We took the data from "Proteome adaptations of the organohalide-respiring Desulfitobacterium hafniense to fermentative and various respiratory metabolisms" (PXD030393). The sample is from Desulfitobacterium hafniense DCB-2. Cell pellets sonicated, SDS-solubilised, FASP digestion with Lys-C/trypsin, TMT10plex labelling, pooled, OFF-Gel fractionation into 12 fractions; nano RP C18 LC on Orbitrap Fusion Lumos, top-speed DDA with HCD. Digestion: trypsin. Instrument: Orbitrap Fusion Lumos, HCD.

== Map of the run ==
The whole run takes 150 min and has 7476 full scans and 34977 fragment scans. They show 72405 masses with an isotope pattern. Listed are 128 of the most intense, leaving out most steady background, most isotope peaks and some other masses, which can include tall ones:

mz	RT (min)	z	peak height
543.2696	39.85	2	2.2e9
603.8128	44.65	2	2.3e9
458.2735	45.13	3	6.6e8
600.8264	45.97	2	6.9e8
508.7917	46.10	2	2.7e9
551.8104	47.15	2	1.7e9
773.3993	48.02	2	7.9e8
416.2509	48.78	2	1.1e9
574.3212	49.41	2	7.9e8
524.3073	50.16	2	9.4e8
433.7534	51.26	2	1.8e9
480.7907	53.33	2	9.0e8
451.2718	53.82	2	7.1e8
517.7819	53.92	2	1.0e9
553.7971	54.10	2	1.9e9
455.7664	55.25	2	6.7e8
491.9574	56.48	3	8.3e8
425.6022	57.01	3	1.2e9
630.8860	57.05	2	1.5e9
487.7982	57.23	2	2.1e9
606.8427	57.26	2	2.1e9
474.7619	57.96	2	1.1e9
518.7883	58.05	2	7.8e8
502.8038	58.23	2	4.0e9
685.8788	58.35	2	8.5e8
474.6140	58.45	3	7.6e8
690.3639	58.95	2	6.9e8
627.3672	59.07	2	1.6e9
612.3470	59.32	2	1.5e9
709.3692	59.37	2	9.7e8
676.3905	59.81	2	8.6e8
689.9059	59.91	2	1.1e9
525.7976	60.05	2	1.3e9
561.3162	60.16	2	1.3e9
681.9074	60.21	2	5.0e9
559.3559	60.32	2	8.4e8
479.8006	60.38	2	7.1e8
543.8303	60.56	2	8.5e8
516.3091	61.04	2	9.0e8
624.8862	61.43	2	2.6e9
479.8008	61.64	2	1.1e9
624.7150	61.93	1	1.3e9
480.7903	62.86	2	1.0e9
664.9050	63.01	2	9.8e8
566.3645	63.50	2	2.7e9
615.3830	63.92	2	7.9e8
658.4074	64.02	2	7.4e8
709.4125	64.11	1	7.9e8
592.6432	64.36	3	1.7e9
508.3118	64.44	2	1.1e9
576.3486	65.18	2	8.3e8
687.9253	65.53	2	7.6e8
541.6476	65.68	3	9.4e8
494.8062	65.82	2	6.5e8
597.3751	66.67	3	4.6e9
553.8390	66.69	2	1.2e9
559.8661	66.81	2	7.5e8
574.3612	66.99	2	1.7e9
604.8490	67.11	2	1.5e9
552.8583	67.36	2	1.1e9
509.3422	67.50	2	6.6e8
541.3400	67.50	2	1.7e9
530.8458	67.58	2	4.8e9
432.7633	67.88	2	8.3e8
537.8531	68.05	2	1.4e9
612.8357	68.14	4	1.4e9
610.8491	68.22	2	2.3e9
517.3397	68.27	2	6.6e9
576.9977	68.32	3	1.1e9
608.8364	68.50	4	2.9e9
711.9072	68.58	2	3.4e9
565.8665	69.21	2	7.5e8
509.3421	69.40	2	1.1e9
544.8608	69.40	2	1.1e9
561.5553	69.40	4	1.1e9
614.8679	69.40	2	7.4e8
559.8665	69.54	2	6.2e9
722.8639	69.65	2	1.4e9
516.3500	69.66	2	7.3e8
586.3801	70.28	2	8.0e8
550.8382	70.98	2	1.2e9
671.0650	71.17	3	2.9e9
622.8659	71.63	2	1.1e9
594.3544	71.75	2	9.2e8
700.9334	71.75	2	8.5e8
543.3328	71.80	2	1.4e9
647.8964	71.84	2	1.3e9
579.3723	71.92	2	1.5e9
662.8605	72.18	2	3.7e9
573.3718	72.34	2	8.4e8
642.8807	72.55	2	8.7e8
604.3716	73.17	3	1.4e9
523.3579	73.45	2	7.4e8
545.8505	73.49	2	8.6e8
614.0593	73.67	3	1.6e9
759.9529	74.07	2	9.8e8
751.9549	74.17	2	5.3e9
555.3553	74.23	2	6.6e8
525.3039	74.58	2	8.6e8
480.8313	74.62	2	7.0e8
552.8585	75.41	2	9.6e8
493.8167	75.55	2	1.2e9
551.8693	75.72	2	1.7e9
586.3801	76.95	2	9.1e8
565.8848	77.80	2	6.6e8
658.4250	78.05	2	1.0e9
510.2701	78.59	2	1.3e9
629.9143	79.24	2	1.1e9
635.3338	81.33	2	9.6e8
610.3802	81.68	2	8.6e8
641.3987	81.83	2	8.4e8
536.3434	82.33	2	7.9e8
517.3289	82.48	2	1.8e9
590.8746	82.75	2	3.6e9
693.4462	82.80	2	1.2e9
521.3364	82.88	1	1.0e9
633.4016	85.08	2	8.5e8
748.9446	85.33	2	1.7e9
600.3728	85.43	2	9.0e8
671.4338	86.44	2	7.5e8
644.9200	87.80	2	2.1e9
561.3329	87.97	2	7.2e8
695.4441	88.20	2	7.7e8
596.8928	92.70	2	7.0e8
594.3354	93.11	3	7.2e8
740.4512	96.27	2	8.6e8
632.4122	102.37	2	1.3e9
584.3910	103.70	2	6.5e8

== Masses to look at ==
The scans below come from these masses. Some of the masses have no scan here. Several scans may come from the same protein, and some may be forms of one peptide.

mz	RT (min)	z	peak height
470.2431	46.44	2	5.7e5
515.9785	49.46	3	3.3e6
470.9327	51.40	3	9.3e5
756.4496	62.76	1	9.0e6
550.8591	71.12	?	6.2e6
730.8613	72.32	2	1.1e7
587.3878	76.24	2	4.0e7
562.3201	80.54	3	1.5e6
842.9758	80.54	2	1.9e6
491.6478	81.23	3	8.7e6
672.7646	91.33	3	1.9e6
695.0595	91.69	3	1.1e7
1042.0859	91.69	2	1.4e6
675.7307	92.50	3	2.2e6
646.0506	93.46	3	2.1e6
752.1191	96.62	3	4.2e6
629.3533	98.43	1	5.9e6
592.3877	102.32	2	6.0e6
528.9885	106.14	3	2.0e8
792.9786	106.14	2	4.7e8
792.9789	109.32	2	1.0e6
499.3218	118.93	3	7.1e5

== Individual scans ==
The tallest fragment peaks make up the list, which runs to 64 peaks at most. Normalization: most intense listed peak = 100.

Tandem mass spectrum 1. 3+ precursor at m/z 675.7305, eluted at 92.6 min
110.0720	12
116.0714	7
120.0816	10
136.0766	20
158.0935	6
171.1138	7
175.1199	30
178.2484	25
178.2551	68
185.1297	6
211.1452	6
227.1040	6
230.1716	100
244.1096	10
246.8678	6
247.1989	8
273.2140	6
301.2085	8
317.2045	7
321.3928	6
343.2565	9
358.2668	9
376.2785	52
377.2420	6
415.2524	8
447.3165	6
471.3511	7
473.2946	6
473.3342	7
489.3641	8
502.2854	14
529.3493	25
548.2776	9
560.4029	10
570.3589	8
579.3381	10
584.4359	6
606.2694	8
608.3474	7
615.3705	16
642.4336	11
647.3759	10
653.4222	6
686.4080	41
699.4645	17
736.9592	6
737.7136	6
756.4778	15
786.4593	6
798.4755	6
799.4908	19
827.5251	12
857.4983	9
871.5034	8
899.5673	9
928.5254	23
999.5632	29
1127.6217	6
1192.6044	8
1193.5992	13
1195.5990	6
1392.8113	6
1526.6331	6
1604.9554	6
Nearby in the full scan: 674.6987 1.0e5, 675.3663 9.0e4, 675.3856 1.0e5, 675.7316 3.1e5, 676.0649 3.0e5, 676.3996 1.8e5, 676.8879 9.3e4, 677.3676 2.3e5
Matched peaks: 158.0935 y1-NH3+, 175.1199 y1+, 230.1716 cleaved tag, 471.3511 b2+, 529.3493 y5+, 584.4359 b3+, 642.4336 y6+, 699.4645 b4+, 756.4778 y7+, 827.5251 b5+, 871.5034 y8+, 928.5254 y9+, 999.5632 y10+, 1127.6217 y11+
Candidate sequences:
1. K(tmt)LLDQAQAGDNIGALLR: favoured
2. (tmt)-KLLDQAQAGDNIGALLR: outside chance
The doubt is over which residue is modified.
Protein: Elongation factor Tu (tuf, B8G1W4)

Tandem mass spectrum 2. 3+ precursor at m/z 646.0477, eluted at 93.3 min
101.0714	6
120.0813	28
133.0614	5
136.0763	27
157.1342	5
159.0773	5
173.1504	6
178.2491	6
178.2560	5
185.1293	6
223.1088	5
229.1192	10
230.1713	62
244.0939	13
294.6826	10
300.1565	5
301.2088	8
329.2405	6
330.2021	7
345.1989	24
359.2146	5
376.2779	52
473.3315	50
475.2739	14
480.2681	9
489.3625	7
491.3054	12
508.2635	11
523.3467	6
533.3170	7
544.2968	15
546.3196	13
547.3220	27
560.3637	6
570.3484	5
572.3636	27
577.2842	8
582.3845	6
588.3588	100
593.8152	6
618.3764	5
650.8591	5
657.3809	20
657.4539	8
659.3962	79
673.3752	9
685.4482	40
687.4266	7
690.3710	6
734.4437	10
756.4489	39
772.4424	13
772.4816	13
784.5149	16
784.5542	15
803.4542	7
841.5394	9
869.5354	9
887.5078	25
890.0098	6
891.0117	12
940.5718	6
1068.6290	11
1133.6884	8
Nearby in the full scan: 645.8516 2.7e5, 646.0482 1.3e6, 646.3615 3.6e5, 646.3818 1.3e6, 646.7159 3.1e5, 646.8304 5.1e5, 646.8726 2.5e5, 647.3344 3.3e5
Matched peaks: 136.0763 imm Y, 230.1713 cleaved tag, 294.6826 y3++, 329.2405 b1+, 376.2779 y1+, 491.3054 y2+, 570.3484 y3-H2O+, 572.3636 b4+, 588.3588 y3+, 657.4539 a5+, 685.4482 b5+, 687.4266 y4+, 784.5149 b6+, 841.5394 b7+, 1068.6290 b10-H2O+
Candidate sequences:
1. (tmt)-VSVGIVGTGSYVPDK(tmt): secure
Protein: Beta-ketoacyl-[acyl-carrier-protein] synthase III (fabH, B8FRS6)

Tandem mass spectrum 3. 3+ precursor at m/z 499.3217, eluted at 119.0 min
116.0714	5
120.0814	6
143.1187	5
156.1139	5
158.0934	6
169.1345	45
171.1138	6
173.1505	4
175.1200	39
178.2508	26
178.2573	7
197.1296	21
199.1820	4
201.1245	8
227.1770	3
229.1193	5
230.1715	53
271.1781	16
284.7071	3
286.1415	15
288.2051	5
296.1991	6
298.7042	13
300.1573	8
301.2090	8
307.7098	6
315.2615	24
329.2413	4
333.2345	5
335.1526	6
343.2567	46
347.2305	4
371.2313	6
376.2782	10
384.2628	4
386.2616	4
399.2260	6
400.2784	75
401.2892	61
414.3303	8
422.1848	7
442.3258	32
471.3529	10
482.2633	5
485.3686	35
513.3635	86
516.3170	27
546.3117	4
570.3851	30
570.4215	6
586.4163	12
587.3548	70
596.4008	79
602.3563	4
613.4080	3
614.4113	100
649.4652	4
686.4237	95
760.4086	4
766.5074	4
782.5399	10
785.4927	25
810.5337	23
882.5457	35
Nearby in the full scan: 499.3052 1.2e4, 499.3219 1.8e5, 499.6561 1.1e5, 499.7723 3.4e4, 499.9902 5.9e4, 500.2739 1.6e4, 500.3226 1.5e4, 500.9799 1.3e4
Matched peaks: 143.1187 int(GI-CO), 158.0934 y1-NH3+, 169.1345 int(PV-CO), 171.1138 int(GI), 175.1200 y1+, 197.1296 int(PV), 199.1820 int(IL-CO), 201.1245 int(DI-CO), 227.1770 int(IL), 229.1193 int(DI), 230.1715 cleaved tag, 271.1781 y2-NH3+, 286.1415 int(VAD), 288.2051 y2+, 296.1991 int(PVV), 300.1573 int(ADI), 315.2615 a1+, 343.2567 b1+, 384.2628 y3-NH3+, 399.2260 int(VADI), 400.2784 b2+, 401.2892 y3+, 482.2633 int(PVVAD), 485.3686 a3+, 513.3635 b3+, 516.3170 y4+, 586.4163 a4+, 587.3548 y5+, 596.4008 b4-H2O+, 614.4113 b4+, 686.4237 y6+, 782.5399 a6+, 785.4927 y7+, 810.5337 b6+, 882.5457 y8+
Candidate sequences:
1. (tmt)-LGITPVVADILR: secure
Protein: Single-stranded-DNA-specific exonuclease RecJ (Dhaf_3611, B8FQU1)

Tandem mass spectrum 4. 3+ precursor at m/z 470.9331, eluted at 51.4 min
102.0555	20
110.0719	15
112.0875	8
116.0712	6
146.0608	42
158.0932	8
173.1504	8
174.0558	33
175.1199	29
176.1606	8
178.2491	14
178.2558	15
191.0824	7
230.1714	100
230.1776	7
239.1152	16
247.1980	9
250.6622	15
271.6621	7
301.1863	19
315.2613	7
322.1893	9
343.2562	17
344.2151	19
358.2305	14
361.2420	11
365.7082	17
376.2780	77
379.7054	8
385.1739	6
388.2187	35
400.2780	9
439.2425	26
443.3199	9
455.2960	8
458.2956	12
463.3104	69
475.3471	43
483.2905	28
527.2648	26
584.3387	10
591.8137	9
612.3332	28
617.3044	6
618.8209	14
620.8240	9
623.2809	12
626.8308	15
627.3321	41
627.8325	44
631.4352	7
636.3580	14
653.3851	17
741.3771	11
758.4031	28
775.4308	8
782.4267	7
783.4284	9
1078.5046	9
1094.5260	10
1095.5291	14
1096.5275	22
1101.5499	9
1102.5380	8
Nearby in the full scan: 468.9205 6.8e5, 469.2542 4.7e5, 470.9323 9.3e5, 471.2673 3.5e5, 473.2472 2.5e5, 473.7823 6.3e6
Matched peaks: 102.0555 imm E, 112.0875 imm R-NH3, 230.1714 cleaved tag, 250.6622 b2++, 344.2151 b1+, 376.2780 y1+, 379.7054 b4++, 463.3104 y2+, 483.2905 b2-NH3+, 612.3332 b3-NH3+, 636.3580 y3-NH3+, 653.3851 y3+, 741.3771 b4-NH3+, 758.4031 b4+, 782.4267 y4+
Candidate sequences:
1. (tmt)-NREEW(kyn)SK(tmt): probable
Protein: Single-stranded-DNA-specific exonuclease RecJ (Dhaf_3611, B8FQU1)

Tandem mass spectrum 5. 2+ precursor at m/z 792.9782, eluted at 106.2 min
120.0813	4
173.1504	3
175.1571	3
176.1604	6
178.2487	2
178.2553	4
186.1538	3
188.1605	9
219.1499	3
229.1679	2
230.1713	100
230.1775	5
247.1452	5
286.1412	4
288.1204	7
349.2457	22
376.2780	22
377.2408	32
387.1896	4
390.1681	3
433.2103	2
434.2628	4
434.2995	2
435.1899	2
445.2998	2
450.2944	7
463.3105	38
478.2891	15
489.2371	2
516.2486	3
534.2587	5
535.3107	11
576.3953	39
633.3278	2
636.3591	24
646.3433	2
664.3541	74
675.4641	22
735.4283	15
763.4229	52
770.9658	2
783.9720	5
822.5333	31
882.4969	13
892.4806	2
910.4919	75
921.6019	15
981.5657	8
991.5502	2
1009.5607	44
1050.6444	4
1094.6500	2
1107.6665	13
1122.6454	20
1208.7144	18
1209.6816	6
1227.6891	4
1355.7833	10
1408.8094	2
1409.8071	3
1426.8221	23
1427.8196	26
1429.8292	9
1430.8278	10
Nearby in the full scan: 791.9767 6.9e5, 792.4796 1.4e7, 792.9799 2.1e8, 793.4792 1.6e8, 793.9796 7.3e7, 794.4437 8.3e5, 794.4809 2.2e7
Matched peaks: 120.0813 imm F, 219.1499 int(VF-CO), 230.1713 cleaved tag, 247.1452 int(VF), 286.1412 int(GEV), 288.1204 int(TGE), 349.2457 a1+, 376.2780 y1+, 377.2408 b1+, 387.1896 int(TGEV), 433.2103 int(GEVF), 445.2998 y2-H2O+, 450.2944 a2+, 463.3105 y2+, 478.2891 b2+, 535.3107 b3+, 576.3953 y3+, 636.3591 a4+, 646.3433 b4-H2O+, 664.3541 b4+, 675.4641 y4+, 735.4283 a5+, 763.4229 b5+, 783.9720 parent-H2O++, 822.5333 y5+, 882.4969 a6+, 892.4806 b6-H2O+, 910.4919 b6+, 921.6019 y6+, 981.5657 a7+, 991.5502 b7-H2O+, 1009.5607 b7+, 1050.6444 y7+, 1094.6500 a8+, 1107.6665 y8+, 1122.6454 b8+, 1208.7144 y9+, 1209.6816 b9+
Candidate sequences:
1. (tmt)-FTGEVFVLSK(tmt): secure
Protein: Elongation factor Tu (tuf, B8G1W4)

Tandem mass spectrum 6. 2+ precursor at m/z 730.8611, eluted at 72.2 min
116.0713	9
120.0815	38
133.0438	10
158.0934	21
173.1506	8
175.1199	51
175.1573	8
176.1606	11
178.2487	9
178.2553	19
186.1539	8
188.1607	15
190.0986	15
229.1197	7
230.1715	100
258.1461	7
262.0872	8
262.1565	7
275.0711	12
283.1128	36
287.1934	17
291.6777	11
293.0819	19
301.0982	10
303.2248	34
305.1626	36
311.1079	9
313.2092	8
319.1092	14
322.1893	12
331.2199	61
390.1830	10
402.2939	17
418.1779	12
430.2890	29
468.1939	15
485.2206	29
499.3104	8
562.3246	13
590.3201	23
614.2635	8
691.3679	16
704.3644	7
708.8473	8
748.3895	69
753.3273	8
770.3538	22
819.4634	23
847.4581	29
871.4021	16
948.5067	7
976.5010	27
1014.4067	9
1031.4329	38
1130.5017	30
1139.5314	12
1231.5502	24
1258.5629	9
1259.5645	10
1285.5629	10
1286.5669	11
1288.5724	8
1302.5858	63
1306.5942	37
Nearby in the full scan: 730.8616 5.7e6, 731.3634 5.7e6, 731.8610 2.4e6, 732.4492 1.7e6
Matched peaks: 120.0815 imm F, 133.0438 imm C(cam), 158.0934 y1-NH3+, 175.1199 y1+, 229.1197 int(VE), 230.1715 cleaved tag, 258.1461 int(TGV), 262.0872 int(C(cam)T), 275.0711 int(EM(diox)-H2O), 283.1128 int(M(diox)F-CO), 293.0819 int(EM(diox)), 301.0982 int(C(cam)TG-H2O), 303.2248 a1+, 305.1626 y2-NH3+, 311.1079 int(M(diox)F), 319.1092 int(C(cam)TG), 322.1893 y2+, 331.2199 b1+, 402.2939 a2+, 418.1779 int(VC(cam)TG), 430.2890 b2+, 468.1939 y3-NH3+, 485.2206 y3+, 562.3246 a3+, 590.3201 b3+, 614.2635 y4+, 691.3679 b4+, 748.3895 b5+, 753.3273 y6-NH3+, 770.3538 y6+, 819.4634 a6+, 847.4581 b6+, 871.4021 y7+, 948.5067 a7+, 976.5010 b7+, 1014.4067 y8-NH3+, 1031.4329 y8+, 1130.5017 y9+, 1139.5314 b8+
Candidate sequences:
1. (tmt)-TVC(cam)TGVEM(diox)FR: probable
Protein: Elongation factor Tu (tuf, B8G1W4)

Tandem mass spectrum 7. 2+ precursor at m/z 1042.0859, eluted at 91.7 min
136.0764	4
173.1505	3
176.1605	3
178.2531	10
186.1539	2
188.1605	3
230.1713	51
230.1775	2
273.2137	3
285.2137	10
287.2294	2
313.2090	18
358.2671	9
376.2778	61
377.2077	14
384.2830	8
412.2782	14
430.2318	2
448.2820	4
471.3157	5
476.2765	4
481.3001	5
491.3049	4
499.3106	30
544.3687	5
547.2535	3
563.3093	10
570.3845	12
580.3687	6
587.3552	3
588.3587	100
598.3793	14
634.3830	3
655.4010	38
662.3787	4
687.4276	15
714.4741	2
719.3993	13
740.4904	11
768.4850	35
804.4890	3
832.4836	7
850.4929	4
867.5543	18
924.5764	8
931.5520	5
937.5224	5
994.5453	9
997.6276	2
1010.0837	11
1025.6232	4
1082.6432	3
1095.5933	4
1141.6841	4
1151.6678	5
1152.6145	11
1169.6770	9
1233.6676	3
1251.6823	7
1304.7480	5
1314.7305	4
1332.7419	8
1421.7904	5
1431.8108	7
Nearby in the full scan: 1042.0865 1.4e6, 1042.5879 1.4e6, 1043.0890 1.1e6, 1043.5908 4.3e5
Against scan 2, this peptide measures about 147.04 Da heavier. Shared peaks include that scan's y1+, y2+, y3+ and y4+. Shifted by that mass: scan 2's b1+ to 476.2765 (b2+ here), b4+ to 719.3993 (b5+ here), b5+ to 832.4836 (b6+ here), b6+ to 931.5520 (b7+ here).
Matched peaks: 136.0764 imm Y, 230.1713 cleaved tag, 358.2671 y1-H2O+, 376.2778 y1+, 377.2077 b1+, 412.2782 b2-CH4SO+, 448.2820 a2+, 476.2765 b2+, 491.3049 y2+, 499.3106 b3-CH4SO+, 563.3093 b3+, 588.3587 y3+, 598.3793 b4-CH4SO+, 634.3830 a4+, 655.4010 b5-CH4SO+, 662.3787 b4+, 687.4276 y4+, 719.3993 b5+, 768.4850 b6-CH4SO+, 804.4890 a6+, 832.4836 b6+, 850.4929 y5+, 867.5543 b7-CH4SO+, 924.5764 b8-CH4SO+, 931.5520 b7+, 937.5224 y6+, 994.5453 y7+, 1010.0837 parent-CH4SO++, 1025.6232 b9-CH4SO+, 1082.6432 b10-CH4SO+, 1095.5933 y8+, 1152.6145 y9+, 1169.6770 b11-CH4SO+, 1233.6676 b11+, 1251.6823 y10+, 1332.7419 b12-CH4SO+, 1421.7904 y12+, 1431.8108 b13-CH4SO+
Candidate sequences:
1. (tmt)-M(ox)VSVGIVGTGSYVPDK(tmt): secure
Protein: Beta-ketoacyl-[acyl-carrier-protein] synthase III (fabH, B8FRS6)

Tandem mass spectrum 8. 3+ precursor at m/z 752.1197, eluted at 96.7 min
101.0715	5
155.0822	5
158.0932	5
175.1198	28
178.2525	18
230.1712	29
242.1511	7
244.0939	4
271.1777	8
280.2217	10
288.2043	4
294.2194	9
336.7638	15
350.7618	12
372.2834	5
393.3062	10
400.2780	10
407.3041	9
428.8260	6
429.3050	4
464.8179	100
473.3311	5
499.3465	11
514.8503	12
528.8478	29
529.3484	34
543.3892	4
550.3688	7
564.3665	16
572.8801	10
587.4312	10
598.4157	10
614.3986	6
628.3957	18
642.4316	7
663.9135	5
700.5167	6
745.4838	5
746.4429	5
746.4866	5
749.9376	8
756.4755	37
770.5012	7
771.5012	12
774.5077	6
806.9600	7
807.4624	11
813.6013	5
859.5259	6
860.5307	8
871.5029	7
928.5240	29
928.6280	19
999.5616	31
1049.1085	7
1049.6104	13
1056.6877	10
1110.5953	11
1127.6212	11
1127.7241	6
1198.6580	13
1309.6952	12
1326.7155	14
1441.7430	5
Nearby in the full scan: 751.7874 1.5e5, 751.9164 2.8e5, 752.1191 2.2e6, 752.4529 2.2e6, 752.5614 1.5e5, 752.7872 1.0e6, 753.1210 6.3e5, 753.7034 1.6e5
Matched peaks: 101.0715 imm Q, 158.0932 y1-NH3+, 175.1198 y1+, 230.1712 cleaved tag, 242.1511 int(IGA), 244.0939 int(DQ), 271.1777 y2-NH3+, 288.2043 y2+, 294.2194 b1++, 350.7618 b2++, 407.3041 b3++, 464.8179 b4++, 528.8478 b5++, 529.3484 y5+, 564.3665 b6++, 587.4312 b1+, 628.3957 b7++, 642.4316 y6+, 663.9135 b8++, 700.5167 b2+, 746.4429 parent-NH3+++, 749.9376 b10++, 756.4755 y7+, 806.9600 b11++, 807.4624 b11++ isotope, 813.6013 b3+, 871.5029 y8+, 928.5240 y9+, 928.6280 b4+, 999.5616 y10+, 1056.6877 b5+, 1110.5953 y11-NH3+, 1127.6212 y11+, 1127.7241 b6+, 1198.6580 y12+, 1309.6952 y13-NH3+, 1326.7155 y13+, 1441.7430 y14+
Candidate sequences:
1. (tmt)-K(tmt)LLDQAQAGDNIGALLR: secure
Protein: Elongation factor Tu (tuf, B8G1W4)

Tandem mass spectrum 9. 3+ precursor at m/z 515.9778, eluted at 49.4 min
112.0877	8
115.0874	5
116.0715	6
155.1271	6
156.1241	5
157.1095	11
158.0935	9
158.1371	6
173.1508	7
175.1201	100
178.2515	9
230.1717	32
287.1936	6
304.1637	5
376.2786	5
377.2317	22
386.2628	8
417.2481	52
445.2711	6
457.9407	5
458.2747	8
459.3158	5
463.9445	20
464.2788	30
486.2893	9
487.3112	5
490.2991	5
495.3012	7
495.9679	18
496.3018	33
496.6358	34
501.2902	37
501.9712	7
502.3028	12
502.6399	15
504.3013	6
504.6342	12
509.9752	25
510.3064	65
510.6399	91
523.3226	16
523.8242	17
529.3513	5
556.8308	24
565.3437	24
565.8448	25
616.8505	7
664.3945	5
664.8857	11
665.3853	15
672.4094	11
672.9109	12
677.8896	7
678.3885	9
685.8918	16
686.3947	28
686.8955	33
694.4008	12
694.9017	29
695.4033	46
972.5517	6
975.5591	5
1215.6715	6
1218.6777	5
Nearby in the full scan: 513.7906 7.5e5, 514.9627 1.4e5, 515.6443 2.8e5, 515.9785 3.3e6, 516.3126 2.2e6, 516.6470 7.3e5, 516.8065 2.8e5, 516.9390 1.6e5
Matched peaks: 112.0877 imm R-NH3, 157.1095 y1-H2O+, 158.0935 y1-NH3+, 175.1201 y1+, 230.1717 cleaved tag, 287.1936 b1+, 304.1637 y2+, 386.2628 b2+, 417.2481 y3+, 445.2711 y5++, 501.2902 b3+, 509.9752 parent-H2O+++, 510.3064 parent-NH3+++, 510.6399 parent-NH3+++ isotope, 523.3226 y6++, 523.8242 y6++ isotope, 556.8308 b6-NH3++, 565.3437 b6++, 565.8448 b6++ isotope, 677.8896 b8-NH3++, 678.3885 b8-NH3++ isotope
Candidate sequences:
1. (tmt)-GVDRK(tmt)DIER: secure
Protein: Elongation factor Tu (tuf, B8G1W4)

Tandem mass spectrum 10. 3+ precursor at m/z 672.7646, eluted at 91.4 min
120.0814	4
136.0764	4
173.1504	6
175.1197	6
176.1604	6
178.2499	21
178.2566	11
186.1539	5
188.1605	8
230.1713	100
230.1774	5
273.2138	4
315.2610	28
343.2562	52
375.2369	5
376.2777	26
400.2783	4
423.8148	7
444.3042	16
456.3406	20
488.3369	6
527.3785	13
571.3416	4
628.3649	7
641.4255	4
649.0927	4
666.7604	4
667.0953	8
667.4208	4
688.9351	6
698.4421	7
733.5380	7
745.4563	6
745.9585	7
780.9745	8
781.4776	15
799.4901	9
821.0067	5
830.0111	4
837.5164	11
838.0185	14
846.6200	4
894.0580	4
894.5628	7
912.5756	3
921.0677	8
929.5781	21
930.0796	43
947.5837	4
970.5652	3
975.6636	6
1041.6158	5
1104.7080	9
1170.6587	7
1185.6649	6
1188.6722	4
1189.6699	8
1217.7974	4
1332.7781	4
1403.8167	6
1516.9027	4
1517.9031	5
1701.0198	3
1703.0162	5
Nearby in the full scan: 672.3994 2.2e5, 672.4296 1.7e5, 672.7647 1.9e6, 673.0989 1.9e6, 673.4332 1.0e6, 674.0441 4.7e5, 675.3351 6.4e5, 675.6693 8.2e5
Matched peaks: 230.1713 cleaved tag, 315.2610 a1+, 343.2562 b1+, 376.2777 y1+, 423.8148 y3++, 456.3406 b2+, 488.3369 y4++, 527.3785 b3+, 641.4255 b4+, 666.7604 parent-H2O+++, 667.0953 parent-H2O+++ isotope, 698.4421 b5+, 733.5380 y2+, 745.4563 y9++, 745.9585 y9++ isotope, 780.9745 y10++, 781.4776 b6-H2O+, 799.4901 b6+, 821.0067 b11++, 837.5164 y11++, 838.0185 y11++ isotope, 846.6200 y3+, 894.5628 b7-H2O+, 912.5756 b7+, 975.6636 y4+, 1041.6158 b8+, 1104.7080 y5+, 1170.6587 b9+, 1217.7974 y6+
Candidate sequences:
1. (tmt)-IIANGTLEELK(tmt)K(tmt): secure
Protein: ABC transporter related (Dhaf_1683, B8FPR5)

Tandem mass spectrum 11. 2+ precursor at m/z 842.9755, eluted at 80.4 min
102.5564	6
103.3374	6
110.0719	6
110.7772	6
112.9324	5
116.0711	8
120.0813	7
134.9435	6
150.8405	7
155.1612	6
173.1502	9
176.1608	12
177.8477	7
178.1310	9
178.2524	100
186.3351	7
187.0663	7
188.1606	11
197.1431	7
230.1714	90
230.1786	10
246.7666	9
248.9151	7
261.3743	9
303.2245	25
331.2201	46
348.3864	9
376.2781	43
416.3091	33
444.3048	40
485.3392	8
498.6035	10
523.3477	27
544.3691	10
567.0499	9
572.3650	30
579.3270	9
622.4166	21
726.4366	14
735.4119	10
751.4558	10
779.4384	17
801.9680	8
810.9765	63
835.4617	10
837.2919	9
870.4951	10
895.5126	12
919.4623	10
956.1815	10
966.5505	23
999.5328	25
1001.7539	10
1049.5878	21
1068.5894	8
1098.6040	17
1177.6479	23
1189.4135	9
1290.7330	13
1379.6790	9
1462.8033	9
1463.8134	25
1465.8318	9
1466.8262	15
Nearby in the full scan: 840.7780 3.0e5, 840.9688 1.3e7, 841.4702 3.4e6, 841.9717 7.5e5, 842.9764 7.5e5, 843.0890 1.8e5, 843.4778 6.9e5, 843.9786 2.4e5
Matched peaks: 120.0813 imm F, 230.1714 cleaved tag, 303.2245 a1+, 331.2201 b1+, 376.2781 y1+, 416.3091 a2+, 444.3048 b2+, 523.3477 y2+, 544.3691 a3+, 572.3650 b3+, 622.4166 y3+, 726.4366 b5-CH4SO+, 751.4558 y4+, 810.9765 parent-CH4SO++, 870.4951 b7-CH4SO+, 895.5126 y6+, 966.5505 y7+, 999.5328 b8-CH4SO+, 1049.5878 y8-CH4SO+, 1098.6040 b9-CH4SO+, 1177.6479 y9-CH4SO+, 1290.7330 y10-CH4SO+
Candidate sequences:
1. (tmt)-TIQM(ox)AGSEVFK(tmt): secure
Protein: Beta-ketoacyl-[acyl-carrier-protein] synthase III (fabH, B8FRS6)

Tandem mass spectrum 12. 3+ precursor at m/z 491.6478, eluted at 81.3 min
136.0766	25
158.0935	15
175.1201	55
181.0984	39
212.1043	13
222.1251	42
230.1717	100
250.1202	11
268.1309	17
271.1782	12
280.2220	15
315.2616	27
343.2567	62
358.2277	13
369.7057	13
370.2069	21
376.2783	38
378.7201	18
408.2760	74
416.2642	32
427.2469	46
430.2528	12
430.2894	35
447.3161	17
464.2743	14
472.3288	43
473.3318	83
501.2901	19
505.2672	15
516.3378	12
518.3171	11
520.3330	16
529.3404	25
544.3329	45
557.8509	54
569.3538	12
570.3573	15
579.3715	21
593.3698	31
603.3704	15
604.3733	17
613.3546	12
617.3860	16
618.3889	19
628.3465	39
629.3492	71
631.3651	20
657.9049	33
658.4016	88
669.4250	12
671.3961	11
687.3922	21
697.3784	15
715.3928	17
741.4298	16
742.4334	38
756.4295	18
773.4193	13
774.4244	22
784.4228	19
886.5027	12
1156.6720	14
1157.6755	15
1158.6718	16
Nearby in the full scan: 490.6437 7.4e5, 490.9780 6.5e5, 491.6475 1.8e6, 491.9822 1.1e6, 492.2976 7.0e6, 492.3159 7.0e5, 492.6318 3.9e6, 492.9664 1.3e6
Matched peaks: 158.0935 y1-NH3+, 175.1201 y1+, 230.1717 cleaved tag, 271.1782 y2-NH3+, 408.2760 b3++, 416.2642 y4+, 520.3330 b5-H2O++, 529.3404 b5++, 557.8509 b6++, 593.3698 b7++, 773.4193 y7+, 886.5027 y8+
Candidate sequences:
1. (tmt)-K(tmt)LDLEGALR: secure
Protein: Single-stranded-DNA-specific exonuclease RecJ (Dhaf_3611, B8FQU1)

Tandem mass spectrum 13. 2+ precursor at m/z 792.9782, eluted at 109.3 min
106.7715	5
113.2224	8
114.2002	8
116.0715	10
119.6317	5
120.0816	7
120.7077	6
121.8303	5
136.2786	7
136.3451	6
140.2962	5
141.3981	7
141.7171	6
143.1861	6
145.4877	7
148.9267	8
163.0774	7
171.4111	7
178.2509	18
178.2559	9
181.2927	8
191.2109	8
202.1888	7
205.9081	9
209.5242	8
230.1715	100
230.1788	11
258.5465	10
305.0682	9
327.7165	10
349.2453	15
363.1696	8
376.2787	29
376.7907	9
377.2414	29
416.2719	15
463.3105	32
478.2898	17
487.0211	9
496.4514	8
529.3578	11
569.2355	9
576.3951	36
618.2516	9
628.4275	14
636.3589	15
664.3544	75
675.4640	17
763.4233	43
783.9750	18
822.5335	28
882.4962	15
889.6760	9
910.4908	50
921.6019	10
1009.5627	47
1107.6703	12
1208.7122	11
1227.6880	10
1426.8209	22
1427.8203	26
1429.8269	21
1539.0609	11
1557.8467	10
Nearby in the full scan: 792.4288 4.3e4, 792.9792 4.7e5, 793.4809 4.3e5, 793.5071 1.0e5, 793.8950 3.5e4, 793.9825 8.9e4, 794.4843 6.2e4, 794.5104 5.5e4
The same precursor as scan 5, but 3 min later. The peaks in common include that scan's y1+, y2+, y3+, y4+, y5+, y6+, y8+ and y9+.
Matched peaks: 120.0816 imm F, 230.1715 cleaved tag, 349.2453 a1+, 376.2787 y1+, 377.2414 b1+, 463.3105 y2+, 478.2898 b2+, 576.3951 y3+, 636.3589 a4+, 664.3544 b4+, 675.4640 y4+, 763.4233 b5+, 783.9750 parent-H2O++, 822.5335 y5+, 882.4962 a6+, 910.4908 b6+, 921.6019 y6+, 1009.5627 b7+, 1107.6703 y8+, 1208.7122 y9+
Candidate sequences:
1. (tmt)-FTGEVFVLSK(tmt): secure
Protein: Elongation factor Tu (tuf, B8G1W4)

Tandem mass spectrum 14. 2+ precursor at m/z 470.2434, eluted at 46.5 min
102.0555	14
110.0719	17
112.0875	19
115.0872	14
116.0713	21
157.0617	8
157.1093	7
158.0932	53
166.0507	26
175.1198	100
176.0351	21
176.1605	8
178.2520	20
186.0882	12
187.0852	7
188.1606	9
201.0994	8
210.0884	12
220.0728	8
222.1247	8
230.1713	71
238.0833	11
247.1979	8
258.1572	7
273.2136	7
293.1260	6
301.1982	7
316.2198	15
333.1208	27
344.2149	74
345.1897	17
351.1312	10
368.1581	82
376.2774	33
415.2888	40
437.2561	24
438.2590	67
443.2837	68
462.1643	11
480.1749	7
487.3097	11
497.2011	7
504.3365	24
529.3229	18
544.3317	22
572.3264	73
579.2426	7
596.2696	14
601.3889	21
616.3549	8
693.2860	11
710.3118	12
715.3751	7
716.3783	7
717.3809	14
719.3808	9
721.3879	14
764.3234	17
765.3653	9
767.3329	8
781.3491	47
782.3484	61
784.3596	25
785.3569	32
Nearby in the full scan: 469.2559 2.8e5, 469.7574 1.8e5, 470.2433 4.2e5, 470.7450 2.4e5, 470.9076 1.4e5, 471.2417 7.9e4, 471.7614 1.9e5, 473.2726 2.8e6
Matched peaks: nothing assigned
Candidate sequences: not identified

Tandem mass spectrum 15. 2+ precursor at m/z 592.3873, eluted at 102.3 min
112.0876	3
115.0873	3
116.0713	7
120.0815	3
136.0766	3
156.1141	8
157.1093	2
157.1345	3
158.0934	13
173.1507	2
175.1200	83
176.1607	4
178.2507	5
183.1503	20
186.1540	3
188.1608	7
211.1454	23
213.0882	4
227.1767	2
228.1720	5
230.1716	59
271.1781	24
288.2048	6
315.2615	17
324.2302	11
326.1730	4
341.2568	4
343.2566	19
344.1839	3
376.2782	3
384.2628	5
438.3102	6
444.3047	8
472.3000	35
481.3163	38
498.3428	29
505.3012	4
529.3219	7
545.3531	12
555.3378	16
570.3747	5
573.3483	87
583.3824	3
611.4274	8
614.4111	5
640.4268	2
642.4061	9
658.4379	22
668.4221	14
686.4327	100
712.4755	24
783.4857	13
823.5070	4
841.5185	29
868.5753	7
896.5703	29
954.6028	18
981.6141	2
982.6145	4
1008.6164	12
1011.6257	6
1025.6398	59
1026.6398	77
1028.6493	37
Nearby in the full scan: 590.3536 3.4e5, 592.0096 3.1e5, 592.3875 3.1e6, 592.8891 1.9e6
Matched peaks: 112.0876 imm R-NH3, 157.1093 y1-H2O+, 158.0934 y1-NH3+, 175.1200 y1+, 183.1503 int(IP-CO), 211.1454 int(IP), 227.1767 int(LL), 230.1716 cleaved tag, 271.1781 y2-NH3+, 288.2048 y2+, 315.2615 a1+, 324.2302 int(IPL), 326.1730 int(ETI-H2O), 343.2566 b1+, 344.1839 int(ETI), 384.2628 y3-NH3+, 444.3047 a2+, 472.3000 b2+, 481.3163 y4-NH3+, 498.3428 y4+, 545.3531 a3+, 555.3378 b3-H2O+, 573.3483 b3+, 583.3824 parent-H2O++, 611.4274 y5+, 658.4379 a4+, 668.4221 b4-H2O+, 686.4327 b4+, 712.4755 y6+, 783.4857 b5+, 823.5070 y7-H2O+, 841.5185 y7+, 868.5753 a6+, 896.5703 b6+
Candidate sequences:
1. (tmt)-LETIPLLR: secure
Protein: Single-stranded-DNA-specific exonuclease RecJ (Dhaf_3611, B8FQU1)

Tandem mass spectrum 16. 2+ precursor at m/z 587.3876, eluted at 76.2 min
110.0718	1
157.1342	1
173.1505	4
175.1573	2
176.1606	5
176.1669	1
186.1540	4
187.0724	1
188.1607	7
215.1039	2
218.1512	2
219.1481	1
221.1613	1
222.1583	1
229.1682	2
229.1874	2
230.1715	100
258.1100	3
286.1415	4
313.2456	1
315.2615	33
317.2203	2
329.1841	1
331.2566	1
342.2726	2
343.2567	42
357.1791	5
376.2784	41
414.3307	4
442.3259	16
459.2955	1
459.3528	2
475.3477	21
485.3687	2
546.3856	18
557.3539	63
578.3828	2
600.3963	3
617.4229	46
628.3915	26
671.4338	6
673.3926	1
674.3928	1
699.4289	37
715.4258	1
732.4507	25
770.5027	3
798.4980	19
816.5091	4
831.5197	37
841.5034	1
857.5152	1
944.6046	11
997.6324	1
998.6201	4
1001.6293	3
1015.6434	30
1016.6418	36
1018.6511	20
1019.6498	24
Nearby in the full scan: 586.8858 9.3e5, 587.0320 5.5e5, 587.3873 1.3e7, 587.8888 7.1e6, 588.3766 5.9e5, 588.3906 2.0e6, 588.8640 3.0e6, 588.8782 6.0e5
Matched peaks: 187.0724 int(DA), 215.1039 int(VD), 230.1715 cleaved tag, 258.1100 int(DAA), 286.1415 int(VDA), 315.2615 a1+, 343.2567 b1+, 357.1791 int(VDAA), 376.2784 y1+, 414.3307 a2+, 442.3259 b2+, 475.3477 y2+, 546.3856 y3+, 557.3539 b3+, 578.3828 parent-H2O++, 600.3963 y4-NH3+, 617.4229 y4+, 628.3915 b4+, 671.4338 a5+, 699.4289 b5+, 715.4258 y5-NH3+, 732.4507 y5+, 770.5027 a6+, 798.4980 b6+, 831.5197 y6+
Candidate sequences:
1. (tmt)-IVDAAVK(tmt): secure
Protein: Beta-ketoacyl-[acyl-carrier-protein] synthase III (fabH, B8FRS6)

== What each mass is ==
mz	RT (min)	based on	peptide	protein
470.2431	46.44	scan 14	unlabelled	-
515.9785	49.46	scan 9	(tmt)-GVDRK(tmt)DIER	tuf
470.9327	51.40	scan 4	(tmt)-NREEW(kyn)SK(tmt)	Single-stranded-DNA-specific exonuclease RecJ (B8FQU1)
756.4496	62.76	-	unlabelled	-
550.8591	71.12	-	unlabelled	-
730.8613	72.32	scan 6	(tmt)-TVC(cam)TGVEM(diox)FR	tuf
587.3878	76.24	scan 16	(tmt)-IVDAAVK(tmt)	fabH
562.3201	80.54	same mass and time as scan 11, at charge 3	(tmt)-TIQM(ox)AGSEVFK(tmt)	fabH
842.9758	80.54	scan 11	(tmt)-TIQM(ox)AGSEVFK(tmt)	fabH
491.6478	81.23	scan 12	(tmt)-K(tmt)LDLEGALR	Single-stranded-DNA-specific exonuclease RecJ (B8FQU1)
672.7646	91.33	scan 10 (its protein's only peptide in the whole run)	(tmt)-IIANGTLEELK(tmt)K(tmt)	ABC transporter related (B8FPR5) (rests on one peptide)
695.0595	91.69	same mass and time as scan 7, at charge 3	(tmt)-M(ox)VSVGIVGTGSYVPDK(tmt)	fabH
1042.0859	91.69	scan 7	(tmt)-M(ox)VSVGIVGTGSYVPDK(tmt)	fabH
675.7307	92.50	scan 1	K(tmt)LLDQAQAGDNIGALLR (site uncertain)	tuf
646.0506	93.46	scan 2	(tmt)-VSVGIVGTGSYVPDK(tmt)	fabH
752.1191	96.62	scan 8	(tmt)-K(tmt)LLDQAQAGDNIGALLR	tuf
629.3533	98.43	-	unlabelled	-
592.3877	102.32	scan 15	(tmt)-LETIPLLR	Single-stranded-DNA-specific exonuclease RecJ (B8FQU1)
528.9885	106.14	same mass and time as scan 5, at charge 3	(tmt)-FTGEVFVLSK(tmt)	tuf
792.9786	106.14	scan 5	(tmt)-FTGEVFVLSK(tmt)	tuf
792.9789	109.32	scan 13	(tmt)-FTGEVFVLSK(tmt)	tuf
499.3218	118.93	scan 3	(tmt)-LGITPVVADILR	Single-stranded-DNA-specific exonuclease RecJ (B8FQU1)

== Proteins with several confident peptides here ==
- Scans 1, 5, 6, 8, 9 and 13: 4 peptides of Elongation factor Tu (tuf, B8G1W4). These scans cover residues 260-295 and 311-320 of its 400 residues.
- Scans 2, 7, 11 and 16: 4 peptides of Beta-ketoacyl-[acyl-carrier-protein] synthase III (fabH, B8FRS6). These scans cover residues 1-16, 213-223 and 259-265 of its 331 residues.
- Scans 3, 4, 12 and 15: 4 peptides of Single-stranded-DNA-specific exonuclease RecJ (Dhaf_3611, B8FQU1). These scans cover residues 26-37, 431-438, 610-616 and 760-768 of its 801 residues.